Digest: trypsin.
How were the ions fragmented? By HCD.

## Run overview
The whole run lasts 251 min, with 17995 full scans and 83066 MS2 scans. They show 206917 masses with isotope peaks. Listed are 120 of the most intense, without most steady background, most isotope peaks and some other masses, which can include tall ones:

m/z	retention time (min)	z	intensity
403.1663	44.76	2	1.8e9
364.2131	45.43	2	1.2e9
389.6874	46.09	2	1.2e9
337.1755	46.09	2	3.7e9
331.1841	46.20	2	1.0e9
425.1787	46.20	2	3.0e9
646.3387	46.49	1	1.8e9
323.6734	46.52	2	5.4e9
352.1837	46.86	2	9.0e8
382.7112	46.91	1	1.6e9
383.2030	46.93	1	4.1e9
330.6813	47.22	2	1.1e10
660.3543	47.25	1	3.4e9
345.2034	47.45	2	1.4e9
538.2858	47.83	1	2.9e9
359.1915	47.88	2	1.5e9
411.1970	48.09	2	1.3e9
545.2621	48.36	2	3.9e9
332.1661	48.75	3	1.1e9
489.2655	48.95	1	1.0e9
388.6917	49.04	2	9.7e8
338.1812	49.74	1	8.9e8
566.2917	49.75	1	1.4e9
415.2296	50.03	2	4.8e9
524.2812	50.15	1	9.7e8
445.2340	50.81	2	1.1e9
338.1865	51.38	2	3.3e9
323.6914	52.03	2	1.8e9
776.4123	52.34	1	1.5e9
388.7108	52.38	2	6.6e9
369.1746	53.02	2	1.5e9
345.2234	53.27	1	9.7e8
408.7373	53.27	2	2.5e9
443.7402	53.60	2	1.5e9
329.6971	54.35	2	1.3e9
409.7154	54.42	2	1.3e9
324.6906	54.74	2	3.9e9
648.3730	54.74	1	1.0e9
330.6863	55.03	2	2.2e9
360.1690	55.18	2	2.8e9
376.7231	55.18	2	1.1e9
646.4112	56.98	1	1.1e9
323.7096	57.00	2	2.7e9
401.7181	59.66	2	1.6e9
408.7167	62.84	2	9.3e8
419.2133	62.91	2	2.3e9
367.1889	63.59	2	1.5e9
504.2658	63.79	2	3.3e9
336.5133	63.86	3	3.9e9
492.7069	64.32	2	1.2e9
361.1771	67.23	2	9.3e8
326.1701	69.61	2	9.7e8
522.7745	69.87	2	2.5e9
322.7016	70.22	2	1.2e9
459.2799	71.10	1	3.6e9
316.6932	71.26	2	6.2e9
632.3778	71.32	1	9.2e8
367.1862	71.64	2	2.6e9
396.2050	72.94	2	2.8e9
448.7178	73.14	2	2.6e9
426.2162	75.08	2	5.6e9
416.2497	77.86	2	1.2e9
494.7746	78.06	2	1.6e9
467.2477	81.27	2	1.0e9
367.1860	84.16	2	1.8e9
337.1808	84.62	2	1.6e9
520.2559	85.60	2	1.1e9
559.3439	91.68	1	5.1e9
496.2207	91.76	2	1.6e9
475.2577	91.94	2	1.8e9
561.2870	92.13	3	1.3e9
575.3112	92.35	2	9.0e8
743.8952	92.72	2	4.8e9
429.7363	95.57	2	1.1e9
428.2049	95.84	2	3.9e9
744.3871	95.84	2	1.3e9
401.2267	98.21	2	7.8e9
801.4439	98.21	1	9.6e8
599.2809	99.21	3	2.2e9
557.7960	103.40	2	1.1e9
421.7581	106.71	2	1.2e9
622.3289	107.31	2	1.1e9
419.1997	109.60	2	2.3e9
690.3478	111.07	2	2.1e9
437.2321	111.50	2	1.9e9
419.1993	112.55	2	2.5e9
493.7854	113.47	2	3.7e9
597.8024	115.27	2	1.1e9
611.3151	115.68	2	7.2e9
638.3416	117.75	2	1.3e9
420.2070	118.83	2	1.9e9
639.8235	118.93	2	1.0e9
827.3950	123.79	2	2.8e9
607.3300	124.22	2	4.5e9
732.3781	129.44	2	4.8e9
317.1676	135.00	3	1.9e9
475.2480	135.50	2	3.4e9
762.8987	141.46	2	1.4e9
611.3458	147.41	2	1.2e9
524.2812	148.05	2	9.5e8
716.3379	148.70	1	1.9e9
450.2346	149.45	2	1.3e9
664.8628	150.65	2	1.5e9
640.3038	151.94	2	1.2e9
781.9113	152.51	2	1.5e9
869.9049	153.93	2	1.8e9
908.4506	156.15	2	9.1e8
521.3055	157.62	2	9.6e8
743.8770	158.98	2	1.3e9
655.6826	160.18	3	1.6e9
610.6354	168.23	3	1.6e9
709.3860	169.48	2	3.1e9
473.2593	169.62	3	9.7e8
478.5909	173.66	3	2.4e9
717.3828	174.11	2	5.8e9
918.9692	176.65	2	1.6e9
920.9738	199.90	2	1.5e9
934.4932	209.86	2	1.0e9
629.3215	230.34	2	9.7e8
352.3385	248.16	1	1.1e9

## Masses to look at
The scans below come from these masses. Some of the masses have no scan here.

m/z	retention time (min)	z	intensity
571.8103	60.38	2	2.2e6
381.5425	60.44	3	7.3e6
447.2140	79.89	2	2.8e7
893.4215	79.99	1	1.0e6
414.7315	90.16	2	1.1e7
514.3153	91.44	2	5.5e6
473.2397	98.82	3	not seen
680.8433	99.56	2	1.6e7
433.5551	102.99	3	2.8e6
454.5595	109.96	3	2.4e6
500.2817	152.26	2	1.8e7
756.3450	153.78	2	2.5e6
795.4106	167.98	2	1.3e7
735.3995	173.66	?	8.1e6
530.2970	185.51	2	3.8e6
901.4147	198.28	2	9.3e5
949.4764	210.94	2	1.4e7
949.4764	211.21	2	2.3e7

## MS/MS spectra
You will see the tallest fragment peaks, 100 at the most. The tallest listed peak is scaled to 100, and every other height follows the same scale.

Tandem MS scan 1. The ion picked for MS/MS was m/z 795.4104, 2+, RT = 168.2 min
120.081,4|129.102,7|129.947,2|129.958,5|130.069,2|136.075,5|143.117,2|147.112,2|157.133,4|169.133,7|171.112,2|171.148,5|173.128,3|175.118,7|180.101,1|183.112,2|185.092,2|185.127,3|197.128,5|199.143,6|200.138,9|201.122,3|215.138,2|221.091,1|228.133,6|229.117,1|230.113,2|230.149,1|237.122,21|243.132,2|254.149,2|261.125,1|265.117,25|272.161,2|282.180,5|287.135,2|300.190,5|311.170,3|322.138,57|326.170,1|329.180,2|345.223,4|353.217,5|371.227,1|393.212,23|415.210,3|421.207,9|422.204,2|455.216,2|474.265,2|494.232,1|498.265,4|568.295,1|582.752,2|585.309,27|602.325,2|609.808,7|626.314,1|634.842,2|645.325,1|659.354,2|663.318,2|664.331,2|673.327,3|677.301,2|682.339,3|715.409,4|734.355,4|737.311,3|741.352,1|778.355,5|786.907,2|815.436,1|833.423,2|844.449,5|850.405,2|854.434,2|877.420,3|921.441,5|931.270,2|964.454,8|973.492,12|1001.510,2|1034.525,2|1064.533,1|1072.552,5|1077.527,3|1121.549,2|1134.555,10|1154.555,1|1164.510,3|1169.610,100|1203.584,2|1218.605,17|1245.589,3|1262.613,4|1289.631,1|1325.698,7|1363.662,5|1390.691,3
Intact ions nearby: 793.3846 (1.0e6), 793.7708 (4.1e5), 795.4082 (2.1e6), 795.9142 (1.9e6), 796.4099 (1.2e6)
Match: TYGVPVEEIQEGIR [99%]
Peak identities:
* 136.075 = immonium Y
* 143.117 = GI-CO internal
* 169.133 = VP-CO internal
* 171.112 = GI internal
* 175.118 = y1
* 197.128 = VP internal
* 201.122 = VE-CO internal
* 215.138 = EI-CO internal
* 221.091 = YG internal
* 229.117 = VE internal
* 237.122 = a2
* 243.132 = EI internal
* 254.149 = GVP internal
* 265.117 = b2
* 322.138 = b3
* 326.170 = PVE internal
* 345.223 = y3
* 353.217 = GVPV internal
* 393.212 = a4
* 421.207 = b4
* 474.265 = y4
* 568.295 = PVEEI internal
* 585.309 = y10++
* 602.325 = y5
* 634.842 = y11++
* 715.409 = y6
* 844.449 = y7
* 973.492 = y8
* 1072.552 = y9
* 1169.610 = y10
* 1245.589 = b11
* 1325.698 = y12

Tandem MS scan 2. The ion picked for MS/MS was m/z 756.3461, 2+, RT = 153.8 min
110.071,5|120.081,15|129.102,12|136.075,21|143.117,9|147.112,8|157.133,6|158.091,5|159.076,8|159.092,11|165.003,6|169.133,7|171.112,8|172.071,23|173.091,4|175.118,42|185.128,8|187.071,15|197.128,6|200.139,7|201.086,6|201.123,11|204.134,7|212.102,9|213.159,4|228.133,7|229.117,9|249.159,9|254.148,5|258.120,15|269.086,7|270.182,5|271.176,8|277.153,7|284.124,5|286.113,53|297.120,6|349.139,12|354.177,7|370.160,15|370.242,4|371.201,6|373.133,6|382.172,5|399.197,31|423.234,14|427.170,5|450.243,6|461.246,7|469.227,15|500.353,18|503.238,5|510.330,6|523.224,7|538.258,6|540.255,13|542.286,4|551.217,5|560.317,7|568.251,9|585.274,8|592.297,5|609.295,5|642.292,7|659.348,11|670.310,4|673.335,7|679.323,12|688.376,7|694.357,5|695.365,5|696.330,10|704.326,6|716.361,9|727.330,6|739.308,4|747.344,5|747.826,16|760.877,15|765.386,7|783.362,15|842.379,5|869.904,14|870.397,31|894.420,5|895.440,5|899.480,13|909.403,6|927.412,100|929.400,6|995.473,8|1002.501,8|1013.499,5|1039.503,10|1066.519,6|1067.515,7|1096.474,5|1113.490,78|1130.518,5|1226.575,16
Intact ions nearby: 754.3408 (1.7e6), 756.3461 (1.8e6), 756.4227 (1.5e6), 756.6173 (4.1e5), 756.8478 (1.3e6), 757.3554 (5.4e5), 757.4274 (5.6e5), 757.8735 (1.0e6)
Match: DAADAATEAGFTVDR as its M+2 isotope [90%]
Peak identities:
* 120.081 = immonium F
* 158.091 = y1-NH3
* 159.076 = a2
* 175.118 = y1
* 187.071 = b2
* 371.201 = y3-H2O
* 373.133 = b4
* 694.357 = y6
* 695.365 = y6 13C
* 765.386 = y7
* 894.420 = y8
* 995.473 = y9
* 1066.519 = y10
* 1067.515 = y10 13C

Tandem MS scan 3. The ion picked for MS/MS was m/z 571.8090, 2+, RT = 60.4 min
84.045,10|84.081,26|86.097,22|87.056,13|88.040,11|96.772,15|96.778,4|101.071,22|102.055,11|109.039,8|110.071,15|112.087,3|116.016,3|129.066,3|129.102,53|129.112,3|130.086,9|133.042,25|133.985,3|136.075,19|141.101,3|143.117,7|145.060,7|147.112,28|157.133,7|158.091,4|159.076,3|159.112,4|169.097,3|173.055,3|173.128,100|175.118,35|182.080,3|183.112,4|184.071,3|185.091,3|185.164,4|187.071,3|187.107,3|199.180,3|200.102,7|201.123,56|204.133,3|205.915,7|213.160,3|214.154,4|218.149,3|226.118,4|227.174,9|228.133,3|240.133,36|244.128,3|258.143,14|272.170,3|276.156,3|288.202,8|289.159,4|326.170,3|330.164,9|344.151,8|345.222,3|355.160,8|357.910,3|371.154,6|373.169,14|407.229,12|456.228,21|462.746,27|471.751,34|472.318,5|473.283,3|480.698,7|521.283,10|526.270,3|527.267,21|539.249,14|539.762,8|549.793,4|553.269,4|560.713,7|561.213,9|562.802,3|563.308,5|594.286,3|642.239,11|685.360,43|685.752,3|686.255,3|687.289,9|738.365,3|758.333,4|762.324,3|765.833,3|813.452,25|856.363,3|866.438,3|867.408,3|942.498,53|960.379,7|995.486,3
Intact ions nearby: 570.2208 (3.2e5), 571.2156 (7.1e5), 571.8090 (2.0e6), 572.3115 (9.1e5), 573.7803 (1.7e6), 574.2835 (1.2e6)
Match: TVEKDPALNR [98%]
Peak identities:
* 84.045 = immonium E-H2O
* 84.081 = immonium K-NH3
* 86.097 = immonium L/I
* 87.056 = immonium N
* 88.040 = immonium D
* 102.055 = immonium E
* 112.087 = immonium R-NH3
* 129.112 = immonium R
* 141.101 = PA-CO internal
* 158.091 = y1-NH3
* 169.097 = PA internal
* 173.128 = a2
* 175.118 = y1
* 183.112 = b2-H2O
* 201.123 = b2
* 228.133 = LN internal
* 240.133 = EK-H2O internal
* 244.128 = KD internal
* 258.143 = EK internal
* 289.159 = y2
* 330.164 = b3
* 355.160 = EKD-H2O internal
* 373.169 = EKD internal
* 407.229 = y7++
* 462.746 = y8-H2O++
* 471.751 = y8++
* 473.283 = y4
* 521.283 = y9++
* 562.802 = precursor-H2O++
* 685.360 = y6
* 813.452 = y7
* 942.498 = y8

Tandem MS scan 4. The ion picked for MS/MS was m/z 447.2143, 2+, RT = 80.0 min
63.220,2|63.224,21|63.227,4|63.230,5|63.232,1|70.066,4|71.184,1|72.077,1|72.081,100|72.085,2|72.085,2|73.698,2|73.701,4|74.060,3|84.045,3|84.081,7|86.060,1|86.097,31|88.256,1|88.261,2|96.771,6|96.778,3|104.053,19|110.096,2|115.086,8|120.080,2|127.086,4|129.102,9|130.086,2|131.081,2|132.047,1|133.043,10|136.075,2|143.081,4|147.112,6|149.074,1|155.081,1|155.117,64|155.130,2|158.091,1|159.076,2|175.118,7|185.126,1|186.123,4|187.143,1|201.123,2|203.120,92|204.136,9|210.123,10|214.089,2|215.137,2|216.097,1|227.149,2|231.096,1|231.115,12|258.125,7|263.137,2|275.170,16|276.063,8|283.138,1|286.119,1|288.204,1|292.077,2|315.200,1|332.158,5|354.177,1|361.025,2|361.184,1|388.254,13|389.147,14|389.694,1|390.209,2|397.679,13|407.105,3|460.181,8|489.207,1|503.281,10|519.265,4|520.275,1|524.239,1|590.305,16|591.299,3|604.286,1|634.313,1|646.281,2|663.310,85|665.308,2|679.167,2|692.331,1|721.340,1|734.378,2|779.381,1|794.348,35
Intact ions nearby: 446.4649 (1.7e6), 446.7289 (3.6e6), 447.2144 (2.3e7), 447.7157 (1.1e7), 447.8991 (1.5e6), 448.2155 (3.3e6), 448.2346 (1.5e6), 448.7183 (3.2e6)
Match: VMC(cam)DLAGK [99%]
Peak identities:
* 72.081 = immonium V
* 84.081 = immonium K-NH3
* 86.097 = immonium L/I
* 104.053 = immonium M
* 129.102 = y1-H2O
* 130.086 = y1-NH3
* 133.043 = immonium C(cam)
* 147.112 = y1
* 185.126 = LA internal
* 186.123 = y2-H2O
* 203.120 = a2
* 204.136 = y2
* 231.115 = b2
* 275.170 = y3
* 276.063 = C(cam)D internal
* 292.077 = MC(cam) internal
* 332.158 = y6++
* 388.254 = y4
* 389.147 = C(cam)DL internal
* 397.679 = y7++
* 407.105 = MC(cam)D internal
* 460.181 = C(cam)DLA internal
* 503.281 = y5
* 646.281 = y6-NH3
* 663.310 = y6
* 794.348 = y7

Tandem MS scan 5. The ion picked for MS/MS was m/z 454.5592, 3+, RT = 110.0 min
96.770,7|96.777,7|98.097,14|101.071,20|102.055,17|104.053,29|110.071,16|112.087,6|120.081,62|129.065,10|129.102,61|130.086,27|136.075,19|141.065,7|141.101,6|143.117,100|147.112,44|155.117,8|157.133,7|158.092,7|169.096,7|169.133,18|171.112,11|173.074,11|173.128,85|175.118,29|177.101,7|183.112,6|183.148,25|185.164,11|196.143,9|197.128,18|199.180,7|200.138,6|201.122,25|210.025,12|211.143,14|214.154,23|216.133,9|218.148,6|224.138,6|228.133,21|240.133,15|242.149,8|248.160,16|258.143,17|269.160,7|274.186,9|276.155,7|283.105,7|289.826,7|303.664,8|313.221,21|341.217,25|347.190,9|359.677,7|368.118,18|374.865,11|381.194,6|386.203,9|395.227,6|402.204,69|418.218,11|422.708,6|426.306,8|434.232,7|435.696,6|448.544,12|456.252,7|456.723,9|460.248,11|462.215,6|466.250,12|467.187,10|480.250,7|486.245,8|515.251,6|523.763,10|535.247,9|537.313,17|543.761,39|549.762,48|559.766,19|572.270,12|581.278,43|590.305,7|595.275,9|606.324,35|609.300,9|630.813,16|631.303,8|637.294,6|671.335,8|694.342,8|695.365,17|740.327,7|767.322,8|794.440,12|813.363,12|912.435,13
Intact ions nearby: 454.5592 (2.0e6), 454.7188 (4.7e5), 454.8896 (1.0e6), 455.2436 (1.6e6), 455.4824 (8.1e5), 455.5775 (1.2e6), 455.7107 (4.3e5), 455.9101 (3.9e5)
Match: TVDN(deam)HVSNVFTK [98%]
Peak identities:
* 110.071 = immonium H
* 120.081 = immonium F
* 129.102 = y1-H2O
* 130.086 = y1-NH3
* 147.112 = y1
* 173.128 = a2
* 183.112 = b2-H2O
* 201.122 = b2
* 248.160 = y2
* 368.118 = DN(deam)H internal
* 395.227 = y3
* 466.250 = y8++
* 467.187 = VDN(deam)H internal
* 515.251 = y9-NH3++
* 523.763 = y9++
* 572.270 = y10-H2O++
* 581.278 = y10++
* 630.813 = y11++
* 695.365 = y6
* 794.440 = y7

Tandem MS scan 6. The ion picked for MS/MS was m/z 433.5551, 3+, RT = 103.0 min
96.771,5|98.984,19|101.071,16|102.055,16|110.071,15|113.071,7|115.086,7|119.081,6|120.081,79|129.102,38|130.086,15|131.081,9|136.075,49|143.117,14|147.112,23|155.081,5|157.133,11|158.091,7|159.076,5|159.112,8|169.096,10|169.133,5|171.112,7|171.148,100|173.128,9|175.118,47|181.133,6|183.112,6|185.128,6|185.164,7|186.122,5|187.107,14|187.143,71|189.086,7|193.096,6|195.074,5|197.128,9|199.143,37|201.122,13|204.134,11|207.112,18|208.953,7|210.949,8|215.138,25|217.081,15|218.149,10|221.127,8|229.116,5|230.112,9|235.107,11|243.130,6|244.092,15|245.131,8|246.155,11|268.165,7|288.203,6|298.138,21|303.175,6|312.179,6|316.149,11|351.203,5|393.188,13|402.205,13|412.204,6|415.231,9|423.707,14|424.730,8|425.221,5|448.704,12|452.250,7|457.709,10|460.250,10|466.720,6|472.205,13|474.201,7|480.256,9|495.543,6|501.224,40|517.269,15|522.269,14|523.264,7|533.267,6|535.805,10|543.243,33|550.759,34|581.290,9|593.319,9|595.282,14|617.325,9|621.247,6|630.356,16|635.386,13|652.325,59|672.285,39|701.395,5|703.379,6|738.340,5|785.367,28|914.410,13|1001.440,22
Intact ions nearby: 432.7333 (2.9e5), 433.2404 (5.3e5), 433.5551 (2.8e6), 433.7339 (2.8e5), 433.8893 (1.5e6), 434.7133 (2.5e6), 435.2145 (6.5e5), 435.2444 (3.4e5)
Match: VVVSELEAC(cam)HR [99%]
Peak identities:
* 102.055 = immonium E
* 110.071 = immonium H
* 158.091 = y1-NH3
* 171.148 = a2
* 175.118 = y1
* 181.133 = b2-H2O
* 199.143 = b2
* 298.138 = VSE-H2O internal
* 312.179 = y2
* 316.149 = VSE internal
* 393.188 = y6++
* 448.704 = y7-H2O++
* 457.709 = y7++
* 472.205 = y3
* 474.201 = LEAC(cam) internal
* 501.224 = y8++
* 543.243 = y4
* 550.759 = y9++
* 672.285 = y5
* 785.367 = y6
* 914.410 = y7
* 1001.440 = y8

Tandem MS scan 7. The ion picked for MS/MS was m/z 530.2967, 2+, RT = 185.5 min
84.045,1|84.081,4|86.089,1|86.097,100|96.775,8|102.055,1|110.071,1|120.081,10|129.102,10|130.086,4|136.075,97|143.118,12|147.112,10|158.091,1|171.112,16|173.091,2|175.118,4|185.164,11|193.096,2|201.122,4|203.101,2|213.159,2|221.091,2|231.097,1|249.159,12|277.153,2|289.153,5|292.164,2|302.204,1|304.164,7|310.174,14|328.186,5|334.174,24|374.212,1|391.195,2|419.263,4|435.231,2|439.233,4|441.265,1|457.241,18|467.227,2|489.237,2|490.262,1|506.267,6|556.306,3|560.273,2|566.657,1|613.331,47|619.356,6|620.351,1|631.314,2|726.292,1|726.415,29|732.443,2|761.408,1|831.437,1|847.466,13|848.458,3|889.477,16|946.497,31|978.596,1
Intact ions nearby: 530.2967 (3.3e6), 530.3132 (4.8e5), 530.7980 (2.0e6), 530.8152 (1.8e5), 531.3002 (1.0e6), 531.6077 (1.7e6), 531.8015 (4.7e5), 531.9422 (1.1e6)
Match: LGYLGVFYK [99%]
Peak identities:
* 84.081 = immonium K-NH3
* 86.097 = immonium L/I
* 120.081 = immonium F
* 129.102 = y1-H2O
* 130.086 = y1-NH3
* 136.075 = immonium Y
* 143.118 = a2
* 147.112 = y1
* 171.112 = b2
* 193.096 = GY-CO internal
* 221.091 = GY internal
* 249.159 = YL-CO internal
* 277.153 = YL internal
* 292.164 = y2-H2O
* 304.164 = GVF internal
* 310.174 = y2
* 334.174 = b3
* 391.195 = GYLG internal
* 439.233 = y3-H2O
* 457.241 = y3
* 467.227 = GVFY internal
* 556.306 = y4
* 613.331 = y5
* 726.415 = y6
* 889.477 = y7
* 946.497 = y8
Apparently also in the isolation window: VIDLLAPYR, 2+, precursor 530.31. Ions: y1 175.118, b2 213.159, b3 328.186, y3 435.231, b4 441.265, y4 506.267, y5 619.356, y7 847.466

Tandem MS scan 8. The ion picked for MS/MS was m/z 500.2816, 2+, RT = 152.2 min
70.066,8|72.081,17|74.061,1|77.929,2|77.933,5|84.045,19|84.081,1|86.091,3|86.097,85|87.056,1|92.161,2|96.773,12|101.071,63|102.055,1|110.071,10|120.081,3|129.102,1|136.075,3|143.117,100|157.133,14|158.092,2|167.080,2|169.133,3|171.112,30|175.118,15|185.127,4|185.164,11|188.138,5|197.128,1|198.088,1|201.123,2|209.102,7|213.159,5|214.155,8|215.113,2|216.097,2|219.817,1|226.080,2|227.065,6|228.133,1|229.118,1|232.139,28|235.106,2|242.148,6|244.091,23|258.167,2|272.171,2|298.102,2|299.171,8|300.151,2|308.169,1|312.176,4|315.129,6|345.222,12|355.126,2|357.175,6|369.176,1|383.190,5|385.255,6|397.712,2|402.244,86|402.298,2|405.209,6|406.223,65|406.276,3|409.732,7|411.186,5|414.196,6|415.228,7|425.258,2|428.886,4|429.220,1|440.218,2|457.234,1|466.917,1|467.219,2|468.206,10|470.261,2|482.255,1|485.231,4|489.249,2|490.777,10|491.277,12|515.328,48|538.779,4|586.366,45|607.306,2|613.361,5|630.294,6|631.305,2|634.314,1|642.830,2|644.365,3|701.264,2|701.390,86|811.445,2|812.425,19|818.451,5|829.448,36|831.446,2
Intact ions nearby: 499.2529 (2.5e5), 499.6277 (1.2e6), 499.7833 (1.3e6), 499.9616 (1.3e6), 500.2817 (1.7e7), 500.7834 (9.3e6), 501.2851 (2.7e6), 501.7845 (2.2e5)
Match: GLQDALGLGR [99%]
Peak identities:
* 84.045 = immonium Q-NH3
* 86.097 = immonium L/I
* 101.071 = immonium Q
* 143.117 = a2
* 157.133 = AL-CO internal
* 158.092 = y1-NH3
* 171.112 = b2
* 175.118 = y1
* 185.127 = AL internal
* 214.155 = LQ-CO internal
* 215.113 = y2-NH3
* 216.097 = QD-CO internal
* 228.133 = GLG internal
* 232.139 = y2
* 242.148 = LQ internal
* 244.091 = QD internal
* 258.167 = y5++
* 299.171 = b3
* 300.151 = DAL internal
* 315.129 = QDA internal
* 345.222 = y3
* 357.175 = LQD internal
* 402.244 = y4
* 406.223 = y8-H2O++
* 414.196 = b4
* 415.228 = y8++
* 467.219 = b5-H2O
* 468.206 = b5-NH3
* 485.231 = b5
* 491.277 = precursor-H2O++
* 515.328 = y5
* 586.366 = y6
* 701.390 = y7
* 811.445 = y8-H2O
* 812.425 = y8-NH3
* 829.448 = y8

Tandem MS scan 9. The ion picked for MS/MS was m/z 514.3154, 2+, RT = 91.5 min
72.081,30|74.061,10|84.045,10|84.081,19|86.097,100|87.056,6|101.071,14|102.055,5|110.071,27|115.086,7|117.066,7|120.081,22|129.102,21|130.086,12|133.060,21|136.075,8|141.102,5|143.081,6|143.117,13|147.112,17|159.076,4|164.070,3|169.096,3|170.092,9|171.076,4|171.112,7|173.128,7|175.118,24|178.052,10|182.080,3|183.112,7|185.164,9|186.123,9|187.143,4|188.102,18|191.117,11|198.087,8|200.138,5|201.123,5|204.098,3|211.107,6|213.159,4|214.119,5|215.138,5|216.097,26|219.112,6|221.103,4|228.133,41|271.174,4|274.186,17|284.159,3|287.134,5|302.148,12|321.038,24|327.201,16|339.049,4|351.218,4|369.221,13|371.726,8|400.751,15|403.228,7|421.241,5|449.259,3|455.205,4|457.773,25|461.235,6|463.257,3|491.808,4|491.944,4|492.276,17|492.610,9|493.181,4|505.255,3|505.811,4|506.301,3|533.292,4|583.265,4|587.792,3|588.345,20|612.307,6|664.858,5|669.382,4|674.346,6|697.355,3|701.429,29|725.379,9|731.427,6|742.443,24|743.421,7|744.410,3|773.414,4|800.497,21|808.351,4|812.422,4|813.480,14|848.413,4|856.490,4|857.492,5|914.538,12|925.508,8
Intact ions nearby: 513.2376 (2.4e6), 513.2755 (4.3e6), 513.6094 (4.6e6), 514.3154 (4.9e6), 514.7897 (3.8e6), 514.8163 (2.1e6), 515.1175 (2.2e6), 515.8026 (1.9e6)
Match: INVIK(cam)EVR [75%]
Peak identities:
* 72.081 = immonium V
* 84.045 = immonium E-H2O
* 86.097 = immonium L/I
* 87.056 = immonium N
* 102.055 = immonium E
* 175.118 = y1
* 200.138 = a2
* 211.107 = b2-NH3
* 228.133 = b2
* 274.186 = y2
* 327.201 = b3
* 351.218 = y5++
* 400.751 = y6++
* 403.228 = y3
* 449.259 = y7-NH3++
* 457.773 = y7++
* 588.345 = y4
* 701.429 = y5
* 800.497 = y6
* 914.538 = y7

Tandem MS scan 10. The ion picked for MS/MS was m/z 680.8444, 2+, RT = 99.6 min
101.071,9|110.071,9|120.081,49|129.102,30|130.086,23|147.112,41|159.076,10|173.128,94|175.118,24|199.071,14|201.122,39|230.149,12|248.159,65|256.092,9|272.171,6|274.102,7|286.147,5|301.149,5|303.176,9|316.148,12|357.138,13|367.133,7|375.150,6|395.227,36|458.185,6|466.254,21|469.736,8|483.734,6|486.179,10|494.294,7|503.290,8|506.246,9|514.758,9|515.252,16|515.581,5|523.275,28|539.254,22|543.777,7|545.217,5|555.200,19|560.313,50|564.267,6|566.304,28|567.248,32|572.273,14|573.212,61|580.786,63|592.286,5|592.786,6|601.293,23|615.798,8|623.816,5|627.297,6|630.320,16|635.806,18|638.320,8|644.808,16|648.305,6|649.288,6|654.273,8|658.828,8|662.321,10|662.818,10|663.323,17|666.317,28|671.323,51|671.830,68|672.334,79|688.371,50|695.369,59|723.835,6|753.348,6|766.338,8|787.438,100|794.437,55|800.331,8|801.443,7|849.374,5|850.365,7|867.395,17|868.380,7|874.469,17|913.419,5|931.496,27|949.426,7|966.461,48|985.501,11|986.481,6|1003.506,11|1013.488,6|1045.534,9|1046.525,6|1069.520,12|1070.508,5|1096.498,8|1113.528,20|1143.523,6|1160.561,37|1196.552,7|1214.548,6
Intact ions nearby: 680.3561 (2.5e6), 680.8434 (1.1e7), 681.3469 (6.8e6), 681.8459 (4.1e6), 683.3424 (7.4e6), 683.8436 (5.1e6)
Relative to scan 5, the neutral mass is about 0.98 Da lighter. Shared peaks include that scan's b2, y1, y2, y3, y6, y7 and y8++. Shifted by that mass, divided by the ion's charge: that scan's y9++ to 523.275, y10++ to 580.786, y11++ to 630.320.
Match: TVDNHVSNVFTK [99%]
Peak identities:
* 110.071 = immonium H
* 120.081 = immonium F
* 129.102 = y1-H2O
* 130.086 = y1-NH3
* 147.112 = y1
* 173.128 = a2
* 201.122 = b2
* 230.149 = y2-H2O
* 248.159 = y2
* 301.149 = VSN internal
* 316.148 = b3
* 367.133 = DNH internal
* 395.227 = y3
* 466.254 = y8++
* 483.734 = b9++
* 494.294 = y4
* 514.758 = y9-NH3++
* 523.275 = y9++
* 539.254 = a5
* 567.248 = b5
* 572.273 = y10-NH3++
* 580.786 = y10++
* 630.320 = y11++
* 638.320 = a6
* 648.305 = b6-H2O
* 649.288 = b6-NH3
* 666.317 = b6
* 672.334 = precursor-NH3++
* 695.369 = y6
* 753.348 = b7
* 794.437 = y7
* 849.374 = b8-H2O
* 850.365 = b8-NH3
* 867.395 = b8
* 931.496 = y8
* 949.426 = b9-NH3
* 966.461 = b9
* 1045.534 = y9
* 1096.498 = b10-NH3
* 1113.528 = b10
* 1160.561 = y10

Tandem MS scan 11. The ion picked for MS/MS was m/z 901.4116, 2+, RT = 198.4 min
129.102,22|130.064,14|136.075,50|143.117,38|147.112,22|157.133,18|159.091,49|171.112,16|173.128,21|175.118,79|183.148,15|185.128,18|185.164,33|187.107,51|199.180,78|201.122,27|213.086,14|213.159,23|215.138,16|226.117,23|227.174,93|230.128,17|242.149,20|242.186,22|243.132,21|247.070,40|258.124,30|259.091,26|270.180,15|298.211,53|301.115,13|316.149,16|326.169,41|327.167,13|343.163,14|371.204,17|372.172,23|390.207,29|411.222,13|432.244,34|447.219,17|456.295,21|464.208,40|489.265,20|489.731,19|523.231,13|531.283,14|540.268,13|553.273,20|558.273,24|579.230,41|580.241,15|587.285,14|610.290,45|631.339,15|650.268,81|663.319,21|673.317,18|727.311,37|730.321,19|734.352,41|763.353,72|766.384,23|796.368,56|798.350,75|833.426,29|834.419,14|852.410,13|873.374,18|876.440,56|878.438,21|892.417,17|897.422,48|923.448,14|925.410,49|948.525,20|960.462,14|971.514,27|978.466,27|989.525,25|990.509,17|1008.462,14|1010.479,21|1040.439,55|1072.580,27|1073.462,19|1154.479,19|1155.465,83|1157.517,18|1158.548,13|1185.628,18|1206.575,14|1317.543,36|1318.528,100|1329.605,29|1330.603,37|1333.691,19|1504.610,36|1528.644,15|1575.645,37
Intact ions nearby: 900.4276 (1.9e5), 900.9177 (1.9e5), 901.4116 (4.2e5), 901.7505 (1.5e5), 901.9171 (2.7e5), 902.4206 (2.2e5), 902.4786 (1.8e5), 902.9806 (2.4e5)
Match: ILAWYDN(deam)EWGYSQR [99%]
Peak identities:
* 136.075 = immonium Y
* 159.091 = immonium W
* 175.118 = y1
* 199.180 = a2
* 227.174 = b2
* 298.211 = b3
* 371.204 = LAW internal
* 390.207 = y3
* 553.273 = y4
* 610.290 = y5
* 796.368 = y6
* 925.410 = y7
* 1040.439 = y8
* 1155.465 = y9
* 1318.528 = y10
* 1504.610 = y11
* 1575.645 = y12

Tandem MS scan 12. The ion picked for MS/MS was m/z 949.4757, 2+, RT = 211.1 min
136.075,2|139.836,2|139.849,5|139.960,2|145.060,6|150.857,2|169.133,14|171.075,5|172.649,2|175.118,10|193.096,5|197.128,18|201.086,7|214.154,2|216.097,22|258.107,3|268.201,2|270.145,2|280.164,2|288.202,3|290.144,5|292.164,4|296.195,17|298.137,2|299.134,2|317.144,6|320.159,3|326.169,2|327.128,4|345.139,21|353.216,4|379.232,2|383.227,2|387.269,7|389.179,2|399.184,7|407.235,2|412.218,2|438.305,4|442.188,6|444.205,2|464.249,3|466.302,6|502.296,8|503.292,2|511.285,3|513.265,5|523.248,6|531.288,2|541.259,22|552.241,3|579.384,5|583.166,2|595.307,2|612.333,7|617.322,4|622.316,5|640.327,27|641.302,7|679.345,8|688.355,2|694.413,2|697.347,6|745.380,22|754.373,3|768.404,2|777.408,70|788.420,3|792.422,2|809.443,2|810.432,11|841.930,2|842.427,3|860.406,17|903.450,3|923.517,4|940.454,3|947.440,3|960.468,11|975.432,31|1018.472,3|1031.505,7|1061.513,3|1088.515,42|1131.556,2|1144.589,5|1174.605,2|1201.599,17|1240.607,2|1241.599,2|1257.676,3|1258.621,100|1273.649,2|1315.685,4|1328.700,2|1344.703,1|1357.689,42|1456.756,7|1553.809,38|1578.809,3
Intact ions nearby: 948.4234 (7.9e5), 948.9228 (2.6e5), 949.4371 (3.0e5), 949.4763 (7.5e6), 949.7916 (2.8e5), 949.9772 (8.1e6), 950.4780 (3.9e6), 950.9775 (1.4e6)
Match: no confident match

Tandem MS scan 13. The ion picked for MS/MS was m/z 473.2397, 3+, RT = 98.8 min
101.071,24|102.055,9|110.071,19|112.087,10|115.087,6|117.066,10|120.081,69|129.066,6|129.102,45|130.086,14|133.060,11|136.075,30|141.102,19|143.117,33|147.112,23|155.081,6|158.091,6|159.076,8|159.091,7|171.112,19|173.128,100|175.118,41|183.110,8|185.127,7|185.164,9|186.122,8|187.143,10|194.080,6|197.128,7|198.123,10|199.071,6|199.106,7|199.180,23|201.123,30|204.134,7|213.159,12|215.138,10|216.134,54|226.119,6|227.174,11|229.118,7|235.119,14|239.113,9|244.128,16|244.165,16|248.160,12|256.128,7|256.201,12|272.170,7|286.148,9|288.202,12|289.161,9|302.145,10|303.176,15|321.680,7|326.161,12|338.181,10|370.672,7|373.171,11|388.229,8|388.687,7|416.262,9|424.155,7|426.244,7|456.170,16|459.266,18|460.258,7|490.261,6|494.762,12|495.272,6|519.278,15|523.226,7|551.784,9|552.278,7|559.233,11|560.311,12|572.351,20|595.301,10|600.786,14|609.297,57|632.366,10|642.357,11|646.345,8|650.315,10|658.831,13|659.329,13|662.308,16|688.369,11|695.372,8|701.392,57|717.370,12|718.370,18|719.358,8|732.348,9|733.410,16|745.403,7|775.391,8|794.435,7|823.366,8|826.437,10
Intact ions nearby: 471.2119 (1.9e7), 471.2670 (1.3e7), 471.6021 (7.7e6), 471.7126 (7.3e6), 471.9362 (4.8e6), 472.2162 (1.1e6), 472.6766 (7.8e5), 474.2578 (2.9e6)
Against scan 10, the neutral mass is about 57.02 Da heavier. The peaks in common include that scan's b2, y1, y2, y6 and y7. Moved by the same mass, divided by the ion's charge: that scan's y8++ to 494.762, y9++ to 551.784, y10++ to 609.297, y11++ to 658.831.
Match: TVDNH(cam)VSNVFTK [90%]
Peak identities:
* 110.071 = immonium H
* 120.081 = immonium F
* 129.102 = y1-H2O
* 130.086 = y1-NH3
* 147.112 = y1
* 173.128 = a2
* 183.110 = b2-H2O
* 201.123 = b2
* 248.160 = y2
* 424.155 = DNH(cam) internal
* 494.762 = y8++
* 523.226 = VDNH(cam) internal
* 551.784 = y9++
* 600.786 = y10-NH3++
* 609.297 = y10++
* 650.315 = y11-NH3++
* 658.831 = y11++
* 659.329 = y11++ 13C
* 695.372 = y6
* 794.435 = y7

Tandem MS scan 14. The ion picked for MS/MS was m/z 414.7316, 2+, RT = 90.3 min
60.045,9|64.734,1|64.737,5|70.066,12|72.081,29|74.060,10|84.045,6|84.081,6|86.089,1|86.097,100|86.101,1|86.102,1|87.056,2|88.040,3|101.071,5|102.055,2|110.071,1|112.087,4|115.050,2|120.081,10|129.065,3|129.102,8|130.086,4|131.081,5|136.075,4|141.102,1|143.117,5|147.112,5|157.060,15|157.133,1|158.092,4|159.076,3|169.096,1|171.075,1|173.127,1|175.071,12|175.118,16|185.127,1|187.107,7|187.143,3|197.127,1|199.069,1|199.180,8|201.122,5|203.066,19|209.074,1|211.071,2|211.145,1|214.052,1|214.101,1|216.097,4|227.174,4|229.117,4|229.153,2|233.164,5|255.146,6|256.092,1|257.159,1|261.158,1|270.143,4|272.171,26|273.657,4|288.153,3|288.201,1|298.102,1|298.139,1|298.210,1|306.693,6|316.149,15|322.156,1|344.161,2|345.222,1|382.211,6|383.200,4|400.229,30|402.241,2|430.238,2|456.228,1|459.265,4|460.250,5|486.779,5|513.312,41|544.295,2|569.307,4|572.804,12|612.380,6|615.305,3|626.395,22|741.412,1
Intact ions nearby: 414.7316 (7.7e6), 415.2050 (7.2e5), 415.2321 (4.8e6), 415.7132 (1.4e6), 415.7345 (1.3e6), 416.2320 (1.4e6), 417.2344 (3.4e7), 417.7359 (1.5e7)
Match: SDLLQPR [99%]
Peak identities:
* 60.045 = a1
* 70.066 = immonium P
* 84.045 = immonium Q-NH3
* 86.097 = immonium L/I
* 88.040 = immonium D
* 101.071 = immonium Q
* 112.087 = immonium R-NH3
* 158.092 = y1-NH3
* 175.071 = a2
* 175.118 = y1
* 199.180 = LL-CO internal
* 201.122 = DL-CO internal
* 203.066 = b2
* 227.174 = LL internal
* 229.117 = DL internal
* 255.146 = y2-NH3
* 257.159 = y4++
* 272.171 = y2
* 288.153 = a3
* 298.139 = b3-H2O
* 316.149 = b3
* 383.200 = y3-NH3
* 400.229 = y3
* 513.312 = y4
* 626.395 = y5

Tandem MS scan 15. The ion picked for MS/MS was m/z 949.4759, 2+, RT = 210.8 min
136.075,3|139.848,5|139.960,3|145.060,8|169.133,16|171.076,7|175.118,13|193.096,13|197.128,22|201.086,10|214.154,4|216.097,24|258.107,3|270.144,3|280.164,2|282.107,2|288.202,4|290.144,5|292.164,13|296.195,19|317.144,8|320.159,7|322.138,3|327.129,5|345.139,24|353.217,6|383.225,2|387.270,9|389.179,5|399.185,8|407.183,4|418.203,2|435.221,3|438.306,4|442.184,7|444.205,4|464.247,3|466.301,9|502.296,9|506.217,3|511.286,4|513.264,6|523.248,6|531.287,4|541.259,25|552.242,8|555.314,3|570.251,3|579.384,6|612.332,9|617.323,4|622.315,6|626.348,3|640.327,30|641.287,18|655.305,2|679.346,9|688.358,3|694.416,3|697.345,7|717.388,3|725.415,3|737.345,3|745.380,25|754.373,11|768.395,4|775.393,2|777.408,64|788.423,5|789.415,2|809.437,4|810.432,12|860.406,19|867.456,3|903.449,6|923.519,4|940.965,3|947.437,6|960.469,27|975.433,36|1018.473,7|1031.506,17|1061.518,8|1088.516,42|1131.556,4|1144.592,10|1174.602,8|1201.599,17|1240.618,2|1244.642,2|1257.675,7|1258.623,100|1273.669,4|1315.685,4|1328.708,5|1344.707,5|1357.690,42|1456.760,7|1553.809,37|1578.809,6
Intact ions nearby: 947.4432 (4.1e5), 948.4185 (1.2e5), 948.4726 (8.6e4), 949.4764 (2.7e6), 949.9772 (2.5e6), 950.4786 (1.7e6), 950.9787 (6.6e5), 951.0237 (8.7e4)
Match: no peptide assigned

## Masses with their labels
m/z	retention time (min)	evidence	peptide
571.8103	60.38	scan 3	TVEKDPALNR
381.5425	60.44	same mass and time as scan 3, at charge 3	TVEKDPALNR
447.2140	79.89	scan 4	VMC(cam)DLAGK
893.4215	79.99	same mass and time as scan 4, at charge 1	VMC(cam)DLAGK
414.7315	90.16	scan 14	SDLLQPR
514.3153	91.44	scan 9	INVIK(cam)EVR (uncertain)
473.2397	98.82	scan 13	TVDNH(cam)VSNVFTK
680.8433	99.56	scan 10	TVDNHVSNVFTK
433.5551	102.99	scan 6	VVVSELEAC(cam)HR
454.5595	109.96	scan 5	TVDN(deam)HVSNVFTK
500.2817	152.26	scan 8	GLQDALGLGR
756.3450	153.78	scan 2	DAADAATEAGFTVDR as its M+2 isotope
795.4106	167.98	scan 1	TYGVPVEEIQEGIR
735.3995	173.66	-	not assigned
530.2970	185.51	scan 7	LGYLGVFYK
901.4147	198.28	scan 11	ILAWYDN(deam)EWGYSQR
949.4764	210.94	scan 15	not assigned
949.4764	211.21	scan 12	not assigned